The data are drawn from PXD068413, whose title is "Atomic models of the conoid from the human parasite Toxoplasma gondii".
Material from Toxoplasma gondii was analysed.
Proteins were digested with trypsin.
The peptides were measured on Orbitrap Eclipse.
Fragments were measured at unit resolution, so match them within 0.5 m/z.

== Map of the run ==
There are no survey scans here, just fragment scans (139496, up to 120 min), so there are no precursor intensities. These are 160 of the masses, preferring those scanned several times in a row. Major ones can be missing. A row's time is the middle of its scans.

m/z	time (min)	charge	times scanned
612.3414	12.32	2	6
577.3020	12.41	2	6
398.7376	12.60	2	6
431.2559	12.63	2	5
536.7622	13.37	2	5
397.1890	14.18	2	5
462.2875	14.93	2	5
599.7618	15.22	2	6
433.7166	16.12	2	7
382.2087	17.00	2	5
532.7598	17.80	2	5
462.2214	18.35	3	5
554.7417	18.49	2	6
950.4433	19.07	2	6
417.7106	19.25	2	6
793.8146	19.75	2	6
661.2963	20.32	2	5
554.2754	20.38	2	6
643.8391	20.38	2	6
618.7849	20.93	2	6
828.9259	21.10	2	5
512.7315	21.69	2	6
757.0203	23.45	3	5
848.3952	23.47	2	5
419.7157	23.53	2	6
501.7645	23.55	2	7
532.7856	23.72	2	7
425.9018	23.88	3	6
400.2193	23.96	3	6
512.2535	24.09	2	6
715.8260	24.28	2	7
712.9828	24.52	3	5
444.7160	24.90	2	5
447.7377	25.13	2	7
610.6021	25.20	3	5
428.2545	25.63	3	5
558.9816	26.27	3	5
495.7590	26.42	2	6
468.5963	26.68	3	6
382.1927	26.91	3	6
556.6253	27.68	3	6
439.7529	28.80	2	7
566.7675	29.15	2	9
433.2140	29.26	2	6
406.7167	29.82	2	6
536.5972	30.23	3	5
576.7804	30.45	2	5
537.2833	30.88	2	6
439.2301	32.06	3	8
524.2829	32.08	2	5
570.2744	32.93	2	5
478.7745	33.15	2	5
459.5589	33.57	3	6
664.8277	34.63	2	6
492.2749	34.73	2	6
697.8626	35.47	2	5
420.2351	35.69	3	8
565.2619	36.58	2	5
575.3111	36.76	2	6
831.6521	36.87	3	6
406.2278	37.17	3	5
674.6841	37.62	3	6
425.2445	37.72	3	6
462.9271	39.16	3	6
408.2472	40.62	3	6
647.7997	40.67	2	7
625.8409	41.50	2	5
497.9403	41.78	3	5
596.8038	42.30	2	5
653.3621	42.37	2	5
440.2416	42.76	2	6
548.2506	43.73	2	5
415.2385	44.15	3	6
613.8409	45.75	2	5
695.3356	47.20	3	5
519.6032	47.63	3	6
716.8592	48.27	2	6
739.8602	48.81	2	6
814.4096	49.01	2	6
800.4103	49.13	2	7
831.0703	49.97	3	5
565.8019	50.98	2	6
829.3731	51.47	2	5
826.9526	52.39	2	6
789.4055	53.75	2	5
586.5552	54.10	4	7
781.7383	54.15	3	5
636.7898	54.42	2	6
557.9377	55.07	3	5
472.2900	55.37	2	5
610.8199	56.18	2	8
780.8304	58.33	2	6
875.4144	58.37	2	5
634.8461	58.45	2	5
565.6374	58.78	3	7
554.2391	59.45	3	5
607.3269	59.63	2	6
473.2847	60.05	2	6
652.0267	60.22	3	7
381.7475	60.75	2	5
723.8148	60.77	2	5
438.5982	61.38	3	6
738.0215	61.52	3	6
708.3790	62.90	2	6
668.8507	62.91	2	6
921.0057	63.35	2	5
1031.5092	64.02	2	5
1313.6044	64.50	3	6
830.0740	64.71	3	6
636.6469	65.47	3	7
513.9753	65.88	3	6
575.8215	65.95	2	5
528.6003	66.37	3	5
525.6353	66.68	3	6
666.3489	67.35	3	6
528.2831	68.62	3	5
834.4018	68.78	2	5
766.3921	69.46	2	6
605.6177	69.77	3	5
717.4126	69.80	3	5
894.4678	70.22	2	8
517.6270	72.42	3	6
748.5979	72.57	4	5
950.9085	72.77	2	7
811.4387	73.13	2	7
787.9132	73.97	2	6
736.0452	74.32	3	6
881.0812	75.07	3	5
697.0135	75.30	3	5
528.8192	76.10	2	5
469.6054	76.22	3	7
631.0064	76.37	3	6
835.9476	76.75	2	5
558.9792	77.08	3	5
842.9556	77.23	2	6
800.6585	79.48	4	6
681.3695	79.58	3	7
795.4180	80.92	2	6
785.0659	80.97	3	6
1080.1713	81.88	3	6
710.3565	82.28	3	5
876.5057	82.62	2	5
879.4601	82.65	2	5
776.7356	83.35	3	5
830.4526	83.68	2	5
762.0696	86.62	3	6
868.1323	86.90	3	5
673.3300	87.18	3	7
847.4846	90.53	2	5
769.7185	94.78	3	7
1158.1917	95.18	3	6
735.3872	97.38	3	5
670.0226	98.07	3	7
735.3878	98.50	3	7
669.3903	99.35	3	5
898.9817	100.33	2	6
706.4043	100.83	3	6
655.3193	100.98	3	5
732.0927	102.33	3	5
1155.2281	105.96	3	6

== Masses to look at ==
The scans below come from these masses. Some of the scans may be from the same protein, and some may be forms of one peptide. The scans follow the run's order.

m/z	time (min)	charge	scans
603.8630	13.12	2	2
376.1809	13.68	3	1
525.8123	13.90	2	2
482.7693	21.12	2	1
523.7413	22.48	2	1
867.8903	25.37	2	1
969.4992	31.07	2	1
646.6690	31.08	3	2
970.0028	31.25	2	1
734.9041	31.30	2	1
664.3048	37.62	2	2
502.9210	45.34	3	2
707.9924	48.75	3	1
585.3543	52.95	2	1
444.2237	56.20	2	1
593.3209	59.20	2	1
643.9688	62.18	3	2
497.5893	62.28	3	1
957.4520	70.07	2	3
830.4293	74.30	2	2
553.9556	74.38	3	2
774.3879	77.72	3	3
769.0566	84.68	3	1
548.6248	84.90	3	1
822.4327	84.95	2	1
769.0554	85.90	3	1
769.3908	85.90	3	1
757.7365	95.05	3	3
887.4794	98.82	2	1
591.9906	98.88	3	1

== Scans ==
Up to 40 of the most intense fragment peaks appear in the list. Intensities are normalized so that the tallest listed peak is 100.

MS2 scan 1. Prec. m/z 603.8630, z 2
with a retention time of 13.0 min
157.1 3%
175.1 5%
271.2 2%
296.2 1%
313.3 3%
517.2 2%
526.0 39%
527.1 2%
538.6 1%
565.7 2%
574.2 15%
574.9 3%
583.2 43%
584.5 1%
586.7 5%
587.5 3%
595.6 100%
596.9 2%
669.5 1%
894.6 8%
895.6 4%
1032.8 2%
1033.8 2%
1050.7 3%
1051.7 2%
Assignment: RRPQPVQVAR, probable
Ion assignments: 157.1 -> y1-H2O | 175.1 -> y1 | 313.3 -> b2 | 526.0 -> y9^2 | 669.5 -> y6 | 894.6 -> y8 | 895.6 -> y8 13C | 1050.7 -> y9 | 1051.7 -> y9 13C

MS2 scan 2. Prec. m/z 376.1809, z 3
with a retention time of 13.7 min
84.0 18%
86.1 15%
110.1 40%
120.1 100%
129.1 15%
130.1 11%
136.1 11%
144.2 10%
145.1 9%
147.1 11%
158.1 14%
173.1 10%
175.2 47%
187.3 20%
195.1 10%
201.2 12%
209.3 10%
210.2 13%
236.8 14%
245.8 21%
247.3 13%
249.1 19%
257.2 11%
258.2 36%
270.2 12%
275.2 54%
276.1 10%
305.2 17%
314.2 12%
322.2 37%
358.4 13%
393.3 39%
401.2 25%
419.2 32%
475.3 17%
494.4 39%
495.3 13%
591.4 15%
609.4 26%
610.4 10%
Assignment: none found

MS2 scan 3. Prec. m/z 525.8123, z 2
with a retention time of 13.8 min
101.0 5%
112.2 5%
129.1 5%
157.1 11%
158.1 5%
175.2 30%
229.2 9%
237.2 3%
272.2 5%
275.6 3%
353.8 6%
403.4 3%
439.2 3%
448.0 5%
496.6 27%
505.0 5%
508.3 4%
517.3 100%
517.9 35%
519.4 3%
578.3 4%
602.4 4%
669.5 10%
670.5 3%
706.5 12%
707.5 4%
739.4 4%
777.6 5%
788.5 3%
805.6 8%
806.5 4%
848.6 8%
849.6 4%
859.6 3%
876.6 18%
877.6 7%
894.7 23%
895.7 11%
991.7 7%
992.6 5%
Compared with scan 1, this peptide measures about 156.10 Da lighter. Recurring here: scan 1's y1, y6 and y8. Moved by the same mass, divided by the ion's charge: scan 1's y9^2 to 448.0 (y8^2 here).
Assignment: RPQPVQVAR, confident
Ion assignments: 129.1 -> a1 | 157.1 -> y1-H2O | 175.2 -> y1 | 229.2 -> y2-NH3 | 237.2 -> b2-NH3 | 353.8 -> b6^2 | 448.0 -> y8^2 | 517.3 -> prec-H2O^2 | 578.3 -> b5 | 669.5 -> y6 | 670.5 -> y6 13C | 706.5 -> b6 | 707.5 -> b6 13C | 777.6 -> a7 | 788.5 -> b7-NH3 | 805.6 -> b7 | 806.5 -> b7 13C | 848.6 -> a8 | 859.6 -> b8-NH3 | 876.6 -> b8 | 894.7 -> y8 | 895.7 -> y8 13C

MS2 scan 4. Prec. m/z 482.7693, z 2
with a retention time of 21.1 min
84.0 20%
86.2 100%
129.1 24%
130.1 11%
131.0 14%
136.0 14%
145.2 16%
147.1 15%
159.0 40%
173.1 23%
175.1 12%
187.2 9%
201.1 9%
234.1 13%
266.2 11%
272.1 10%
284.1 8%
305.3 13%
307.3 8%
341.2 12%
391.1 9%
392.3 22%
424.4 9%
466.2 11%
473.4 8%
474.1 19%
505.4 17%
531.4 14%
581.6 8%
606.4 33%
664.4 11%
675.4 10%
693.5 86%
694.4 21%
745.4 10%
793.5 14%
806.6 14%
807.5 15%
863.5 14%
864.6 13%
Assignment: TGLSTLSASK, confident
Ion assignments: 86.2 -> imm L/I | 129.1 -> y1-H2O | 147.1 -> y1 | 159.0 -> b2 | 234.1 -> y2 | 272.1 -> b3 | 305.3 -> y3 | 341.2 -> b4-H2O | 392.3 -> y4 | 505.4 -> y5 | 606.4 -> y6 | 675.4 -> y7-H2O | 693.5 -> y7 | 694.4 -> y7 13C | 806.6 -> y8 | 863.5 -> y9

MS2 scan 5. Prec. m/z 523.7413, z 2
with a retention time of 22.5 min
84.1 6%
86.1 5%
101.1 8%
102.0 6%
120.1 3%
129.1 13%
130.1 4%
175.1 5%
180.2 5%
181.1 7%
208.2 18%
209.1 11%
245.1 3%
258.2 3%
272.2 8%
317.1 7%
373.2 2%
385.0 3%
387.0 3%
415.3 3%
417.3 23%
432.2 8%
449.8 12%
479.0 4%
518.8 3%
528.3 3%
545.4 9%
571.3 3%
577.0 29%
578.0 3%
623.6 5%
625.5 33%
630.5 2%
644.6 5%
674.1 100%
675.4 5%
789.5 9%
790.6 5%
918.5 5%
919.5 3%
Assignment: GAEDELDAAR, confident
Ion assignments: 86.1 -> imm L/I | 101.1 -> a2 | 129.1 -> b2 | 175.1 -> y1 | 258.2 -> b3 | 317.1 -> y3 | 373.2 -> b4 | 415.3 -> y4-NH3 | 432.2 -> y4 | 528.3 -> y5-NH3 | 545.4 -> y5 | 674.1 -> y6 | 789.5 -> y7 | 790.6 -> y7 13C | 918.5 -> y8 | 919.5 -> y8 13C

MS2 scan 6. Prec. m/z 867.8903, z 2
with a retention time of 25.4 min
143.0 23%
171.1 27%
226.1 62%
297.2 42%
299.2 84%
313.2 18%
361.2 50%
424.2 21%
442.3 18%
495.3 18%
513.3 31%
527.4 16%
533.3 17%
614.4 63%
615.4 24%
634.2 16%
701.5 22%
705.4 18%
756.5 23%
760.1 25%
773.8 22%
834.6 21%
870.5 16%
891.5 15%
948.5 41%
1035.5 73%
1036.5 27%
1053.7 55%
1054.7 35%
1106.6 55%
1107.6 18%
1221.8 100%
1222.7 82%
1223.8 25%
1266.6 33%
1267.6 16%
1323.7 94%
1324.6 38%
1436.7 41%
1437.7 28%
Assignment: AVQLGC(cam)ASGGEATGDGER, confident
Ion assignments: 171.1 -> b2 | 299.2 -> b3 | 361.2 -> y3 | 533.3 -> y5 | 634.2 -> y6 or y13^2 | 705.4 -> y7 | 834.6 -> y8 | 891.5 -> y9 | 948.5 -> y10 | 1035.5 -> y11 | 1036.5 -> y11 13C | 1106.6 -> y12 | 1107.6 -> y12 13C | 1266.6 -> y13 | 1267.6 -> y13 13C | 1323.7 -> y14 | 1324.6 -> y14 13C | 1436.7 -> y15 | 1437.7 -> y15 13C

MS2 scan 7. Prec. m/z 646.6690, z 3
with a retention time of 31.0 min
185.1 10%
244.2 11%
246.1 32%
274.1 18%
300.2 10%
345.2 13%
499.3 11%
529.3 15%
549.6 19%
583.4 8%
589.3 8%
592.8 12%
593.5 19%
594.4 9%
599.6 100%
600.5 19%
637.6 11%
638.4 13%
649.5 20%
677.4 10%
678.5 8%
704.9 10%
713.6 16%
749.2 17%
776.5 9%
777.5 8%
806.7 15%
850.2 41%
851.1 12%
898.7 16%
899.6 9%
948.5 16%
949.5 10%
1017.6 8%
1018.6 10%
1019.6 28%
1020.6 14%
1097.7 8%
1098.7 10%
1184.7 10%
Assignment: AAPSDAQLSPTSRPEVSPK, confident
Ion assignments: 244.2 -> y2 | 549.6 -> y10^2 | 592.8 -> y11^2 | 599.6 -> y17^3 | 638.4 -> y6-H2O | 649.5 -> y12^2 | 713.6 -> y13^2 | 749.2 -> y14^2 | 806.7 -> y15^2 | 850.2 -> y16^2 | 898.7 -> y17^2 | 1097.7 -> y10 | 1184.7 -> y11

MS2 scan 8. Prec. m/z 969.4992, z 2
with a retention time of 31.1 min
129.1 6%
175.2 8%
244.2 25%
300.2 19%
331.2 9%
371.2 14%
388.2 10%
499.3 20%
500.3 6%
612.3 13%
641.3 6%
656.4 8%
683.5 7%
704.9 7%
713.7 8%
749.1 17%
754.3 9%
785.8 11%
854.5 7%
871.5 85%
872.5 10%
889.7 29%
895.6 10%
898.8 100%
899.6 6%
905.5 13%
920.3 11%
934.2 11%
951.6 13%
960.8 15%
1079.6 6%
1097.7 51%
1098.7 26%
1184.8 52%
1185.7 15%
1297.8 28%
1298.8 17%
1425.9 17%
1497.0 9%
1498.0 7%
The same neutral mass as scan 7, in a different charge state and at about the same time. Shared peaks include scan 7's y2, y10, y11, y13^2, y14^2 and y17^2.
Assignment: AAPSDAQLSPTSRPEVSPK, confident
Ion assignments: 129.1 -> y1-H2O | 244.2 -> y2 | 331.2 -> y3 | 641.3 -> b7 | 656.4 -> y6 | 713.7 -> y13^2 | 749.1 -> y14^2 | 754.3 -> b8 | 889.7 -> y17-H2O^2 | 898.8 -> y17^2 | 899.6 -> y8 | 934.2 -> y18^2 | 960.8 -> prec-H2O^2 | 1079.6 -> y10-H2O | 1097.7 -> y10 | 1098.7 -> y10 13C | 1184.8 -> y11 | 1185.7 -> y11 13C | 1297.8 -> y12 | 1298.8 -> y12 13C | 1425.9 -> y13 | 1497.0 -> y14 | 1498.0 -> y14 13C

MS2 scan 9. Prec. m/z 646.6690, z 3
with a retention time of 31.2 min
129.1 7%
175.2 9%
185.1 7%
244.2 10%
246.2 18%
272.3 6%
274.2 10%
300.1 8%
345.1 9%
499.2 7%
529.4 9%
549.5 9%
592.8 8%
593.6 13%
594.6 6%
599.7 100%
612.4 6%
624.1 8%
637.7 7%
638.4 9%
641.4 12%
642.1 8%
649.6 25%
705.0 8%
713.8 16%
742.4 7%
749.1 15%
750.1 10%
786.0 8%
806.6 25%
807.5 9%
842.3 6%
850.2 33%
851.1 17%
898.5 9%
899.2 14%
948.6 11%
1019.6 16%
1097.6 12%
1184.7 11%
Same precursor as scan 7 and at about the same time. Recurring here: scan 7's y11^2, y12^2, y13^2, y14^2, y15^2, y16^2, y17^2 and y17^3.
Assignment: AAPSDAQLSPTSRPEVSPK, confident
Ion assignments: 129.1 -> y1-H2O | 244.2 -> y2 | 549.5 -> y10^2 | 592.8 -> y11^2 | 599.7 -> y17^3 | 638.4 -> y6-H2O | 641.4 -> b7 | 642.1 -> b13^2 | 649.6 -> y12^2 | 713.8 -> y13^2 | 749.1 -> y14^2 | 806.6 -> y15^2 | 850.2 -> y16^2 | 898.5 -> y17^2 | 1097.6 -> y10 | 1184.7 -> y11

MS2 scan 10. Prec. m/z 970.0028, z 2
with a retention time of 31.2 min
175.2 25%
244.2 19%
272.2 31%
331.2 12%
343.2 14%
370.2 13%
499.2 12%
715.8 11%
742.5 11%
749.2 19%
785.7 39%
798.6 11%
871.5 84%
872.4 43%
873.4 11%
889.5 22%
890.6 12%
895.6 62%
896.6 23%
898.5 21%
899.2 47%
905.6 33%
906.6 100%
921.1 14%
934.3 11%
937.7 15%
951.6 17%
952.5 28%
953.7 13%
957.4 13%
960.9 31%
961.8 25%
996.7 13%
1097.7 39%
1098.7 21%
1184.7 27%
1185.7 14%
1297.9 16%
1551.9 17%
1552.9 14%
Assignment: AAPSDAQLSPTSRPEVSPK as its M+1 isotope, confident
Ion assignments: 244.2 -> y2 | 331.2 -> y3 | 749.2 -> y14^2 | 889.5 -> y17-H2O^2 | 898.5 -> y17^2 | 934.3 -> y18^2 | 960.9 -> prec-H2O^2 | 1097.7 -> y10 | 1098.7 -> y10 13C | 1184.7 -> y11 | 1185.7 -> y11 13C | 1297.9 -> y12

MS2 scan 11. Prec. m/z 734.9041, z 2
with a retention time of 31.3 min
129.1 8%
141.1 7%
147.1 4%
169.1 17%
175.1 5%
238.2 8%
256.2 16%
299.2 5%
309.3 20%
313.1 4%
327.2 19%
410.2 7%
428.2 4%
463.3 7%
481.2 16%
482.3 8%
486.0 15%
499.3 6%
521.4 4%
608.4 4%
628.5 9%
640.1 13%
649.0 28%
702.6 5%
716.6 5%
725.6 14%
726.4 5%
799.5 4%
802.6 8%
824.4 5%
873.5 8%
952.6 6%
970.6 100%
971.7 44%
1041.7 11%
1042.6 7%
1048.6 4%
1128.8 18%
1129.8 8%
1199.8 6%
Assignment: ATPASAPASSPSVVVK, confident
Ion assignments: 129.1 -> y1-H2O | 147.1 -> y1 | 327.2 -> y3-H2O | 410.2 -> b5-H2O | 428.2 -> b5 | 481.2 -> b6-H2O | 486.0 -> y10^2 | 499.3 -> b6 | 521.4 -> y11^2 | 628.5 -> y6 | 640.1 -> y14-H2O^2 | 649.0 -> y14^2 | 802.6 -> y8 | 824.4 -> b10-NH3 | 873.5 -> y9 | 952.6 -> y10-H2O | 970.6 -> y10 | 971.7 -> y10 13C | 1041.7 -> y11 | 1042.6 -> y11 13C | 1128.8 -> y12 | 1129.8 -> y12 13C | 1199.8 -> y13

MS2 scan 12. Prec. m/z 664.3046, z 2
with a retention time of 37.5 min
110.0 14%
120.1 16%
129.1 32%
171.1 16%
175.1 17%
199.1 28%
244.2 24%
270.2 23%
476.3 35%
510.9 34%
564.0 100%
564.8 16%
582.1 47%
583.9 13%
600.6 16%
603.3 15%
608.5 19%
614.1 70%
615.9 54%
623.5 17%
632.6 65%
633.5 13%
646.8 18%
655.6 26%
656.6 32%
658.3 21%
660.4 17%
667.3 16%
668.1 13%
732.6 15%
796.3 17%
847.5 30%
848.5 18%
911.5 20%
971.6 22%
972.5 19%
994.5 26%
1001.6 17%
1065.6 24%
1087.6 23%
Assignment: TPAM(ox)DEFVVM(ox)R, confident
Ion assignments: 120.1 -> imm F | 171.1 -> a2 | 175.1 -> y1 | 199.1 -> b2 | 270.2 -> b3 | 614.1 -> y10^2 | 655.6 -> prec-H2O^2 | 667.3 -> y5 | 796.3 -> y6 | 911.5 -> y7

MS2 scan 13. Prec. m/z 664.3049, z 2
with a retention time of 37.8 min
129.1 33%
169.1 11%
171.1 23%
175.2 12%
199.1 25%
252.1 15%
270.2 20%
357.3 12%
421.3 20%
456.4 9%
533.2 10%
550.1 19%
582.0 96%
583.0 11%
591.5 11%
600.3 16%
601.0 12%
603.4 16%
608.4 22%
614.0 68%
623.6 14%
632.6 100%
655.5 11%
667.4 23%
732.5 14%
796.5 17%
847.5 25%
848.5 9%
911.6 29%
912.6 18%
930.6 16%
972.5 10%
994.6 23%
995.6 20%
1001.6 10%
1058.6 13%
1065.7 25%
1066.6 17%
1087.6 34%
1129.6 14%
Same precursor as scan 12 and at about the same time. Shared peaks include scan 12's b2, b3, y1, y5, y6, y7 and y10^2.
Assignment: TPAM(ox)DEFVVM(ox)R, confident
Ion assignments: 171.1 -> a2 | 175.2 -> y1 | 199.1 -> b2 | 252.1 -> b3-H2O | 270.2 -> b3 | 421.3 -> y3 | 456.4 -> y7^2 | 614.0 -> y10^2 | 655.5 -> prec-H2O^2 | 667.4 -> y5 | 796.5 -> y6 | 911.6 -> y7 | 912.6 -> y7 13C | 1058.6 -> y8 | 1129.6 -> y9

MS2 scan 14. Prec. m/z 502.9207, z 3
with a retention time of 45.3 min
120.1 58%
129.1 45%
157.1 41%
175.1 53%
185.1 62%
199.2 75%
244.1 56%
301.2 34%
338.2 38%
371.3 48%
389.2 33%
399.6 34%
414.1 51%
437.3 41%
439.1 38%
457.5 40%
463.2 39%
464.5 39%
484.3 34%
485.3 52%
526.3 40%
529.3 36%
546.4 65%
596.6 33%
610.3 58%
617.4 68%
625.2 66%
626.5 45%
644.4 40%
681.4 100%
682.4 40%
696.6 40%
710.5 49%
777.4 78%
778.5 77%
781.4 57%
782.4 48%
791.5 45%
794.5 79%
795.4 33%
Assignment: LSNEGLVLAM(ox)DGSGK, probable
Ion assignments: 414.1 -> b8^2 | 463.2 -> y5 | 610.3 -> y6 | 681.4 -> y7 | 682.4 -> y7 13C | 794.5 -> y8 | 795.4 -> y8 13C

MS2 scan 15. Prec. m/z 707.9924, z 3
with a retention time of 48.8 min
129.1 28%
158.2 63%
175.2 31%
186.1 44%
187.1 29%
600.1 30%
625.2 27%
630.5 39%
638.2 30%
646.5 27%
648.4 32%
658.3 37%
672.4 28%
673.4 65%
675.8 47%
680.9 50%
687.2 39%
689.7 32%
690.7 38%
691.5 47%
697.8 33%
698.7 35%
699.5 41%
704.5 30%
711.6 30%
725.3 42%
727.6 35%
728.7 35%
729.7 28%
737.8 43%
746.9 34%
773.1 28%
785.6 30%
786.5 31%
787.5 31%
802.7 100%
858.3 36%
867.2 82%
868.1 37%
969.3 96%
Assignment: NAGM(ox)EEEATEEEKLEALGR, confident
Ion assignments: 158.2 -> a2 | 175.2 -> y1 | 186.1 -> b2 | 638.2 -> y11^2 | 646.5 -> y17^3 | 658.3 -> y6 | 673.4 -> y12^2 | 737.8 -> y13^2 | 786.5 -> y7 | 802.7 -> y14^2 | 867.2 -> y15^2 | 969.3 -> y17^2

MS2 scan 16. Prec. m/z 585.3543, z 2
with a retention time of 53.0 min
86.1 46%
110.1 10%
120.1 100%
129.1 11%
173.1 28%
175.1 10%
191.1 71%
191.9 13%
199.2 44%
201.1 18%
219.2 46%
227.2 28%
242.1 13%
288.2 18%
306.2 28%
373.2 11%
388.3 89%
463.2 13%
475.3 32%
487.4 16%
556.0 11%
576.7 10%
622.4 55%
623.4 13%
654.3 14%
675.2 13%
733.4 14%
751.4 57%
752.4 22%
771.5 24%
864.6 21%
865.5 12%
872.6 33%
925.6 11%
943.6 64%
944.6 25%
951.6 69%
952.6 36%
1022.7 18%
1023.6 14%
Assignment: LLATGNLQLAR, confident
Ion assignments: 175.1 -> y1 | 199.2 -> a2 | 227.2 -> b2 | 487.4 -> y4 | 576.7 -> prec-H2O^2 | 771.5 -> y7 | 872.6 -> y8 | 925.6 -> y9-H2O | 943.6 -> y9 | 944.6 -> y9 13C

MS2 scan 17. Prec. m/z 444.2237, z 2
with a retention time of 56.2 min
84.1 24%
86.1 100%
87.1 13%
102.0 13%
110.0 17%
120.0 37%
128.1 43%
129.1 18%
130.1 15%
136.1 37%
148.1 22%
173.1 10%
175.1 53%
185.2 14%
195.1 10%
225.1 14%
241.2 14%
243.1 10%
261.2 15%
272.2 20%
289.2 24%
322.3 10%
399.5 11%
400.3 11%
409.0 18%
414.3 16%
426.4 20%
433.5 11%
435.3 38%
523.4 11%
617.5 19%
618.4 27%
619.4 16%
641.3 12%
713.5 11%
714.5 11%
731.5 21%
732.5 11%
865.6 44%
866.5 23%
Assignment: none found

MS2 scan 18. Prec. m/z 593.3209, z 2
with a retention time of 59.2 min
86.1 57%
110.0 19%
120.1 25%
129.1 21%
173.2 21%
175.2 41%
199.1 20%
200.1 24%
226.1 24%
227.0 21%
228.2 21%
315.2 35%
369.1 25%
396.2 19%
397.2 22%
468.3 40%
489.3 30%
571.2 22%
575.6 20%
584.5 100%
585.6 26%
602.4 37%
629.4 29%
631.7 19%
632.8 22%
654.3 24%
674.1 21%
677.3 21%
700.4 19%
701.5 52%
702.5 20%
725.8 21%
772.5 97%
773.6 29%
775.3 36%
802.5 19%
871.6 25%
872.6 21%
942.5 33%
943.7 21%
Assignment: QDAVAVIWQR, confident
Ion assignments: 86.1 -> imm L/I | 175.2 -> y1 | 226.1 -> b2-H2O | 315.2 -> b3 | 396.2 -> b4-H2O | 397.2 -> b4-NH3 | 468.3 -> b5-NH3 | 489.3 -> y3 | 584.5 -> prec-H2O^2 | 602.4 -> y4 | 701.5 -> y5 | 702.5 -> y5 13C | 772.5 -> y6 | 773.6 -> y6 13C | 871.6 -> y7 | 942.5 -> y8 | 943.7 -> y8 13C

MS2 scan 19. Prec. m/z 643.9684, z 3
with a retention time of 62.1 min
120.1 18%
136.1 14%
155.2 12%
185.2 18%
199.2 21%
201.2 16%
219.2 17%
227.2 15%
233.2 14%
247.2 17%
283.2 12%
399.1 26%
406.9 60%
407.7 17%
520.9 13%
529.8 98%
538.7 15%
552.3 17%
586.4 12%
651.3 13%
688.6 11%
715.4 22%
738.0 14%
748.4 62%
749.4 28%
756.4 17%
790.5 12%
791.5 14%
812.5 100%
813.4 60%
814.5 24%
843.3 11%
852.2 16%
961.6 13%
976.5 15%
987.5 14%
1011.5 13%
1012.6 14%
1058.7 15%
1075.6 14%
Assignment: VFATPEGDTSLPYTM(ox)ER, probable
Ion assignments: 120.1 -> imm F | 136.1 -> imm Y | 219.2 -> a2 | 247.2 -> b2 | 406.9 -> y6^2 | 552.3 -> y4 | 715.4 -> y5 | 756.4 -> y13^2 | 812.5 -> y6 | 813.4 -> y6 13C | 987.5 -> b10-H2O | 1012.6 -> y8

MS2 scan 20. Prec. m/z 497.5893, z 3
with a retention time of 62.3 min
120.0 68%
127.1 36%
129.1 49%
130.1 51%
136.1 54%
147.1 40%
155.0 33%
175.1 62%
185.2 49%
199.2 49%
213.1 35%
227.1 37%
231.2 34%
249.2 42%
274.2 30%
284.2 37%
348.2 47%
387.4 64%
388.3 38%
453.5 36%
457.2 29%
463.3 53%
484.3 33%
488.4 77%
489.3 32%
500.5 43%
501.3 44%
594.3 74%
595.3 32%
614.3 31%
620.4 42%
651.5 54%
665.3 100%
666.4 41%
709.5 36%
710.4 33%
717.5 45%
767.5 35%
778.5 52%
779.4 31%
Compared with scan 14, the neutral mass is about 15.99 Da lighter. Recurring here: that scan's y5. Moved by the same mass: that scan's y6 to 594.3, y7 to 665.3, y8 to 778.5.
Assignment: LSNEGLVLAMDGSGK, confident
Ion assignments: 129.1 -> y1-H2O | 147.1 -> y1 | 274.2 -> y3-NH3 | 348.2 -> y4 | 463.3 -> y5 | 501.3 -> b5 | 594.3 -> y6 | 595.3 -> y6 13C | 614.3 -> b6 | 665.3 -> y7 | 666.4 -> y7 13C | 778.5 -> y8 | 779.4 -> y8 13C

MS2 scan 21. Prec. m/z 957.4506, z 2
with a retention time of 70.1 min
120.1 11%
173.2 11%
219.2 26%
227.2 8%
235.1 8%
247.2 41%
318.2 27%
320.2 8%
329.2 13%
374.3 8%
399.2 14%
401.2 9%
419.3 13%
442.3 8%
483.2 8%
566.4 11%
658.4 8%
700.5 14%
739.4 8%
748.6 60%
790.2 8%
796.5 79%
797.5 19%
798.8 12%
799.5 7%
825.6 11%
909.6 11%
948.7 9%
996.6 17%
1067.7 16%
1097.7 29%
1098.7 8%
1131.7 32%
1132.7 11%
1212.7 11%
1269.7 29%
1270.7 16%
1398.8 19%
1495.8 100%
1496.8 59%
Against scan 19, the neutral mass is about 16.00 Da lighter. Shared peaks include scan 19's b2. Moved by the same mass, divided by the ion's charge: scan 19's y6 to 796.5, y8 to 996.6, y13^2 to 748.6.
Assignment: VFATPEGDTSLPYTMER, confident
Ion assignments: 120.1 -> imm F | 219.2 -> a2 | 247.2 -> b2 | 318.2 -> b3 | 401.2 -> b4-H2O | 419.3 -> b4 | 739.4 -> y13-H2O^2 | 748.6 -> y13^2 | 790.2 -> y14-H2O^2 | 796.5 -> y6 | 797.5 -> y6 13C | 799.5 -> b8-H2O | 825.6 -> y15-H2O^2 | 909.6 -> y7 | 948.7 -> prec-H2O^2 | 996.6 -> y8 | 1097.7 -> y9 | 1098.7 -> y9 13C | 1212.7 -> y10 | 1269.7 -> y11 | 1270.7 -> y11 13C | 1398.8 -> y12 | 1495.8 -> y13 | 1496.8 -> y13 13C

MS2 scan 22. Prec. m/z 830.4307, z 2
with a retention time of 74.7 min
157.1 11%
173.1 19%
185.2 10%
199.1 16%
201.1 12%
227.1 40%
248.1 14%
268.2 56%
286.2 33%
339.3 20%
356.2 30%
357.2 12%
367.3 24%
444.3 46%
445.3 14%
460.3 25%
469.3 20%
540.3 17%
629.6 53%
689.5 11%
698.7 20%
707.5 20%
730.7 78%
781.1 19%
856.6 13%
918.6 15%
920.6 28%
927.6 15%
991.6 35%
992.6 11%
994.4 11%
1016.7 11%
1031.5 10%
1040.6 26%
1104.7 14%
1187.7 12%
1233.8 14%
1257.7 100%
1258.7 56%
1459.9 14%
Assignment: VTPEELATM(ox)VEPSLK, confident
Ion assignments: 173.1 -> a2 | 201.1 -> b2 | 444.3 -> y4 | 445.3 -> y4 13C | 730.7 -> y13^2 | 781.1 -> y14^2 | 920.6 -> y8 | 991.6 -> y9 | 992.6 -> y9 13C | 1104.7 -> y10 | 1233.8 -> y11 | 1459.9 -> y13

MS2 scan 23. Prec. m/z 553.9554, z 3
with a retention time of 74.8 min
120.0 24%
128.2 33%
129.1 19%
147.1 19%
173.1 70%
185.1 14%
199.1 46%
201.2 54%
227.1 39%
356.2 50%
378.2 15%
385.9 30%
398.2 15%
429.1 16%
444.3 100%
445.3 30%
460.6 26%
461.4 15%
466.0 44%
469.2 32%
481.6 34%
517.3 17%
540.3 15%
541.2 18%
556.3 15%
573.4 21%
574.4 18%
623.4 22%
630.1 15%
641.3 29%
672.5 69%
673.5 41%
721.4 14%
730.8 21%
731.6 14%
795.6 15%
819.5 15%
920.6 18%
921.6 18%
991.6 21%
Same neutral mass as scan 22, at another charge and at about the same time. Shared peaks include that scan's b2, y4, y8, y9 and y13^2.
Assignment: VTPEELATM(ox)VEPSLK, confident
Ion assignments: 147.1 -> y1 | 173.1 -> a2 | 201.2 -> b2 | 444.3 -> y4 | 445.3 -> y4 13C | 460.6 -> y8^2 | 556.3 -> b5 | 573.4 -> y5 | 672.5 -> y6 | 721.4 -> y13-H2O^2 | 730.8 -> y13^2 | 819.5 -> y7 | 920.6 -> y8 | 991.6 -> y9

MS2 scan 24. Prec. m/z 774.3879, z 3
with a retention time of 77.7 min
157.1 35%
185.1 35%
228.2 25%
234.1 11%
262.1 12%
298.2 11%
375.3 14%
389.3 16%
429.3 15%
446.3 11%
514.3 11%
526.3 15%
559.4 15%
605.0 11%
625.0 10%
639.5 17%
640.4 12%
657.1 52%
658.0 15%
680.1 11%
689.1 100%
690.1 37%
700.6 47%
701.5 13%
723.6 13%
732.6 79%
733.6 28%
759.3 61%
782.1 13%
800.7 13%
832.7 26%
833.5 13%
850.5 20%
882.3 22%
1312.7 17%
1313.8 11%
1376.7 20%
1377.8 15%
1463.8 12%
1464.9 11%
Assignment: AILNFVTVSPAM(ox)M(ox)C(cam)DLHTLR, confident
Ion assignments: 157.1 -> a2 or y1-H2O | 185.1 -> b2 | 298.2 -> b3 | 389.3 -> y3 | 526.3 -> y4 | 559.4 -> b5 | 605.0 -> y9^2 | 639.5 -> y5 | 689.1 -> y11^2 | 723.6 -> y12-H2O^2 | 732.6 -> y12^2 | 782.1 -> y13^2 | 832.7 -> y14^2 | 882.3 -> y15^2 | 1376.7 -> y11 | 1377.8 -> y11 13C | 1463.8 -> y12 | 1464.9 -> y12 13C

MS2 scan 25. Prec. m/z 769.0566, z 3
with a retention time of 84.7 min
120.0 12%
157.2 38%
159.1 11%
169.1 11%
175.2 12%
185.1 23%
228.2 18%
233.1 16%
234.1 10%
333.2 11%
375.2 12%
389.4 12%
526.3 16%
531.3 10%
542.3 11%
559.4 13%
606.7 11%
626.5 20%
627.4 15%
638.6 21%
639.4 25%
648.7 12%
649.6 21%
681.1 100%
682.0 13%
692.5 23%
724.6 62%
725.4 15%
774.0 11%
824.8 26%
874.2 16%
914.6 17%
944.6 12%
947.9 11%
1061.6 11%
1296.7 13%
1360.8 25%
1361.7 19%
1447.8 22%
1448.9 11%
Compared with scan 24, the neutral mass is about 15.99 Da lighter. Shared peaks include that scan's b2, b5, y3, y4 and y5. Shifted by that mass, divided by the ion's charge: that scan's y11 to 1360.8, y11^2 to 681.1, y12 to 1447.8, y12^2 to 724.6, y13^2 to 774.0.
Assignment: AILNFVTVSPAMM(ox)C(cam)DLHTLR, probable
Ion assignments: 120.0 -> imm F | 157.2 -> a2 or y1-H2O | 175.2 -> y1 | 185.1 -> b2 | 389.4 -> y3 | 526.3 -> y4 | 531.3 -> y8^2 or a5 | 542.3 -> b5-NH3 | 559.4 -> b5 | 639.4 -> y5 | 681.1 -> y11^2 | 724.6 -> y12^2 | 774.0 -> y13^2 | 824.8 -> y14^2 | 874.2 -> y15^2 | 914.6 -> y7 | 947.9 -> y16^2 | 1061.6 -> y8 | 1360.8 -> y11 | 1361.7 -> y11 13C | 1447.8 -> y12 | 1448.9 -> y12 13C

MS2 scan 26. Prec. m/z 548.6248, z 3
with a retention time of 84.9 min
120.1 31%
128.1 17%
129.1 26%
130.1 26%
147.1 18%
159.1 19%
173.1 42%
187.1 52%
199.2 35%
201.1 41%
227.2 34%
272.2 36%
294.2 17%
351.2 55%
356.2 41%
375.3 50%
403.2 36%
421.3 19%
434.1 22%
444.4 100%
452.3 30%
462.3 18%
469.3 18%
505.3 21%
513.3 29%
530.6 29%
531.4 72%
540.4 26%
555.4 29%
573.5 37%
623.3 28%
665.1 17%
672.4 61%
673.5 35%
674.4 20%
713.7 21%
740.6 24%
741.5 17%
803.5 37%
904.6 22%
Compared with scan 23, this peptide measures about 15.99 Da lighter. Recurring here: that scan's b2, y1, y4, y5 and y6. Moved by the same mass: that scan's y7 to 803.5, y8 to 904.6.
Assignment: VTPEELATMVEPSLK, confident
Ion assignments: 129.1 -> y1-H2O | 130.1 -> y1-NH3 | 147.1 -> y1 | 173.1 -> a2 | 201.1 -> b2 | 421.3 -> b8^2 | 444.4 -> y4 | 555.4 -> y5-H2O | 573.5 -> y5 | 665.1 -> y12-H2O^2 | 672.4 -> y6 | 673.5 -> y6 13C | 740.6 -> b14-H2O^2 or b7 | 803.5 -> y7 | 904.6 -> y8

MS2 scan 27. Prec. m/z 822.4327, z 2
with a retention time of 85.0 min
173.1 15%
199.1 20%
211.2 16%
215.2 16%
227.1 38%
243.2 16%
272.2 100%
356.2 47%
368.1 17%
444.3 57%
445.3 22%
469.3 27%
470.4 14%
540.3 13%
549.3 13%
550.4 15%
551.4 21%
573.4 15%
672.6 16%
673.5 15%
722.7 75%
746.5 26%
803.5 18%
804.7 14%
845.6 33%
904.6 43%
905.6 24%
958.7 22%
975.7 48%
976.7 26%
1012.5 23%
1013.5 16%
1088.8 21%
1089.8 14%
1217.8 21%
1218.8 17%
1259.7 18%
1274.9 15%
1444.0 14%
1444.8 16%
Same neutral mass as scan 26, at another charge and at about the same time. Shared peaks include that scan's y4, y5, y6, y7 and y8.
Assignment: VTPEELATMVEPSLK, confident
Ion assignments: 173.1 -> a2 | 243.2 -> y2-NH3 | 444.3 -> y4 | 445.3 -> y4 13C | 573.4 -> y5 | 672.6 -> y6 | 722.7 -> y13^2 | 803.5 -> y7 | 904.6 -> y8 | 905.6 -> y8 13C | 958.7 -> y9-NH3 | 975.7 -> y9 | 976.7 -> y9 13C | 1088.8 -> y10 | 1089.8 -> y10 13C | 1217.8 -> y11 | 1218.8 -> y11 13C | 1444.0 -> y13

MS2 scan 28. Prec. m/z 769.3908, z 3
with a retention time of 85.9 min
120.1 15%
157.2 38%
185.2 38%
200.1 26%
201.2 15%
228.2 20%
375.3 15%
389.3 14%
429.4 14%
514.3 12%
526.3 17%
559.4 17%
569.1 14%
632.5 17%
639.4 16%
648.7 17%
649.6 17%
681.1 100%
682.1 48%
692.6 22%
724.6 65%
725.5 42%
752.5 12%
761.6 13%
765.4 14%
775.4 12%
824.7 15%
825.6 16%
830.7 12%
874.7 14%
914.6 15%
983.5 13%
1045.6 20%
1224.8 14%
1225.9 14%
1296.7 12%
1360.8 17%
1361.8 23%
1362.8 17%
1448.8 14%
Assignment: AILNFVTVSPAM(ox)MC(cam)DLHTLR as its M+1 isotope, probable or AILNFVTVSPAMM(ox)C(cam)DLHTLR as its M+1 isotope, unlikely
Localization is not certain.
Ion assignments (best match): 120.1 -> imm F | 157.2 -> a2 or y1-H2O | 185.2 -> b2 | 389.3 -> y3 | 526.3 -> y4 | 559.4 -> b5 | 632.5 -> y10^2 | 639.4 -> y5 | 681.1 -> y11^2 | 724.6 -> y12^2 | 824.7 -> y14^2 | 830.7 -> a8 | 914.6 -> y7 | 1045.6 -> y8 | 1360.8 -> y11

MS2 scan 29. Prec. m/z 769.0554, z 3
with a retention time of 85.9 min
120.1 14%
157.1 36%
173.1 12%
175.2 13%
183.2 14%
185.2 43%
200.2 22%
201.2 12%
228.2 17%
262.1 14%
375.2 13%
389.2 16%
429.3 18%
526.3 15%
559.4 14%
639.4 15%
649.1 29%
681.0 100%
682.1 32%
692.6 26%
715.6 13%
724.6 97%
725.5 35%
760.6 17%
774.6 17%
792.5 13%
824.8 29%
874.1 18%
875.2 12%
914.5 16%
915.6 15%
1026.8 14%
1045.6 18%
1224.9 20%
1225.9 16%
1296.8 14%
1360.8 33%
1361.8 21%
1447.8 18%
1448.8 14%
The same precursor as scan 25. A modification may sit on another residue here, which would move the fragments between the two sites. Shared peaks include scan 25's y4, y5, y7, y11, y11^2, y12, y12^2 and y15^2.
Assignment: AILNFVTVSPAM(ox)MC(cam)DLHTLR, probable or AILNFVTVSPAMM(ox)C(cam)DLHTLR, unlikely
Localization is not certain.
Ion assignments (best match): 120.1 -> imm F | 157.1 -> y1-H2O or a2 | 175.2 -> y1 | 185.2 -> b2 | 389.2 -> y3 | 526.3 -> y4 | 559.4 -> b5 | 639.4 -> y5 | 681.0 -> y11^2 | 715.6 -> y12-H2O^2 | 724.6 -> y12^2 | 874.1 -> y15^2 | 914.5 -> y7 | 1045.6 -> y8 | 1360.8 -> y11 | 1361.8 -> y11 13C | 1447.8 -> y12 | 1448.8 -> y12 13C

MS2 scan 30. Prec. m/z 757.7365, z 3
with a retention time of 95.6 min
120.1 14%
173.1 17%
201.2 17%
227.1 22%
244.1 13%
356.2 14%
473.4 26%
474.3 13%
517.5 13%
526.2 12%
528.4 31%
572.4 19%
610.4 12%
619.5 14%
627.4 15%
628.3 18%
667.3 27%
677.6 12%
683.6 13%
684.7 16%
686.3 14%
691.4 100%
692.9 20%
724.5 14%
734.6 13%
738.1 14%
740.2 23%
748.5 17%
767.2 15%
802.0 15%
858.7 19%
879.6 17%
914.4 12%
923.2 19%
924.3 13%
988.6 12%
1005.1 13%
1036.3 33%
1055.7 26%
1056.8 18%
Relative to scan 22, the neutral mass is about 611.34 Da heavier. The peaks in common include that scan's b2. Moved by the same mass, divided by the ion's charge: that scan's y4 to 1055.7 (y9 here), y13^2 to 1036.3 (y18^2 here).
Assignment: VTPEELATM(ox)VEPSLKDLLNR, probable
Ion assignments: 173.1 -> a2 | 201.2 -> b2 | 528.4 -> y9^2 | 691.4 -> y18^3 | 740.2 -> b7 | 748.5 -> b14-H2O^2 | 802.0 -> y14^2 | 858.7 -> y15^2 | 923.2 -> y16^2 | 988.6 -> b9 | 1036.3 -> y18^2 | 1055.7 -> y9 | 1056.8 -> y9 13C

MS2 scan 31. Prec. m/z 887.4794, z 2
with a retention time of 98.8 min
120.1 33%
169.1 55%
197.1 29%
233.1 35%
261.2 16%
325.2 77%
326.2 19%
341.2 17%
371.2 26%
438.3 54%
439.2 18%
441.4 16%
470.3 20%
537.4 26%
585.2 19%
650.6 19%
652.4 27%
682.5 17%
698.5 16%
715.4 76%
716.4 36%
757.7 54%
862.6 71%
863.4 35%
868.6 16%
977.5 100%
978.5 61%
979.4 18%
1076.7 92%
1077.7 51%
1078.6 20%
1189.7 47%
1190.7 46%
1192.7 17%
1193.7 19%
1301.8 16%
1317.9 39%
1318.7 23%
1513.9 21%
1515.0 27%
Assignment: FLPVQLVDFPSELNR, confident
Ion assignments: 233.1 -> a2 | 261.2 -> b2 | 650.6 -> y11-H2O^2 | 698.5 -> b6 | 715.4 -> y6 | 716.4 -> y6 13C | 757.7 -> y13^2 | 862.6 -> y7 | 863.4 -> y7 13C | 977.5 -> y8 | 978.5 -> y8 13C | 1076.7 -> y9 | 1077.7 -> y9 13C | 1189.7 -> y10 | 1317.9 -> y11 | 1318.7 -> y11 13C | 1513.9 -> y13

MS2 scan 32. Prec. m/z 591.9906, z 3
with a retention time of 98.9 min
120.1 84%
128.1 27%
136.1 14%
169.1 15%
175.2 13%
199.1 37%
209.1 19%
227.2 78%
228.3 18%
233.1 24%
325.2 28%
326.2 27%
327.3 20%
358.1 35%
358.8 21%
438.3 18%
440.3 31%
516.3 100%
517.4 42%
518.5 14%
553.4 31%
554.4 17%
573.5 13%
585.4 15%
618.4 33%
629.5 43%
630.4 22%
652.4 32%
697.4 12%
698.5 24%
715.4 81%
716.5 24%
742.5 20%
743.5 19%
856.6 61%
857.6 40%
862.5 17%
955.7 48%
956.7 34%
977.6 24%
Same neutral mass as scan 31, at another charge and at about the same time. Recurring here: that scan's b6, y6, y7 and y8.
Assignment: FLPVQLVDFPSELNR, confident
Ion assignments: 120.1 -> imm F | 175.2 -> y1 | 233.1 -> a2 | 358.1 -> b3 | 585.4 -> b5 | 618.4 -> y5 | 697.4 -> y6-H2O | 698.5 -> b6 | 715.4 -> y6 | 716.5 -> y6 13C | 862.5 -> y7 | 977.6 -> y8

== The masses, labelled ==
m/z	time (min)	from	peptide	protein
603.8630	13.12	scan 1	RRPQPVQVAR	ROP11
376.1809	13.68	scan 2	no label	-
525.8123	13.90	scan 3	RPQPVQVAR	ROP11
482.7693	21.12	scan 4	TGLSTLSASK	MYND-type domain-containing protein (A0A125YZI4)
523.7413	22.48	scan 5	GAEDELDAAR	MYND-type domain-containing protein (A0A125YZI4)
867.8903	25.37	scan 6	AVQLGC(cam)ASGGEATGDGER	MYND-type domain-containing protein (A0A125YZI4)
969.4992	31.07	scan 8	AAPSDAQLSPTSRPEVSPK	MYND-type domain-containing protein (A0A125YZI4)
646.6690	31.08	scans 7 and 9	AAPSDAQLSPTSRPEVSPK	MYND-type domain-containing protein (A0A125YZI4)
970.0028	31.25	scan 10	AAPSDAQLSPTSRPEVSPK as its M+1 isotope	MYND-type domain-containing protein (A0A125YZI4)
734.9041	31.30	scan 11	ATPASAPASSPSVVVK	MYND-type domain-containing protein (A0A125YZI4)
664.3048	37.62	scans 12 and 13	TPAM(ox)DEFVVM(ox)R	ROP11
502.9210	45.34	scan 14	LSNEGLVLAM(ox)DGSGK	ROP11
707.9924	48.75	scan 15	NAGM(ox)EEEATEEEKLEALGR	MYND-type domain-containing protein (A0A125YZI4)
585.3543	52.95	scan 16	LLATGNLQLAR	MYND-type domain-containing protein (A0A125YZI4)
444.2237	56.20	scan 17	no label	-
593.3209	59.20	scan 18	QDAVAVIWQR	MYND-type domain-containing protein (A0A125YZI4)
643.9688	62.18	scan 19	VFATPEGDTSLPYTM(ox)ER	ROP11
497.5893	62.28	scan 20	LSNEGLVLAMDGSGK	ROP11
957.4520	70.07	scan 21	VFATPEGDTSLPYTMER	ROP11
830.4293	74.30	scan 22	VTPEELATM(ox)VEPSLK	ROP11
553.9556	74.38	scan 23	VTPEELATM(ox)VEPSLK	ROP11
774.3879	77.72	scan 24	AILNFVTVSPAM(ox)M(ox)C(cam)DLHTLR	ROP11
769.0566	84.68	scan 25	AILNFVTVSPAMM(ox)C(cam)DLHTLR	ROP11
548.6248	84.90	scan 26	VTPEELATMVEPSLK	ROP11
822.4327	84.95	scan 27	VTPEELATMVEPSLK	ROP11
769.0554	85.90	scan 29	AILNFVTVSPAM(ox)MC(cam)DLHTLR (site uncertain)	ROP11
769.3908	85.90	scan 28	AILNFVTVSPAM(ox)MC(cam)DLHTLR as its M+1 isotope (site uncertain)	ROP11
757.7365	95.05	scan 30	VTPEELATM(ox)VEPSLKDLLNR	ROP11
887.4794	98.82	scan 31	FLPVQLVDFPSELNR	Hemimethylated DNA binding domain-containing protein (S8GS10)
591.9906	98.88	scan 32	FLPVQLVDFPSELNR	Hemimethylated DNA binding domain-containing protein (S8GS10)

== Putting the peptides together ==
- Scans 1, 3, 12, 13, 14, 19, 20, 21, 22, 23, 24, 25, 26, 27, 28, 29 and 30: 8 peptides of Rhoptry kinase family protein ROP11 (Incomplete catalytic triad) (ROP11, S8G6C2). These scans cover residues 107-116, 134-153, 168-184, 298-332 and 337-347 of its 525 residues.
- Scans 4, 5, 6, 7, 8, 9, 10, 11, 15, 16 and 18: 8 peptides of MYND-type domain-containing protein (TGME49_291590, A0A125YZI4). These scans cover residues 219-237, 247-265, 306-331, 556-566, 717-726, 778-787 and 866-883 of its 1059 residues.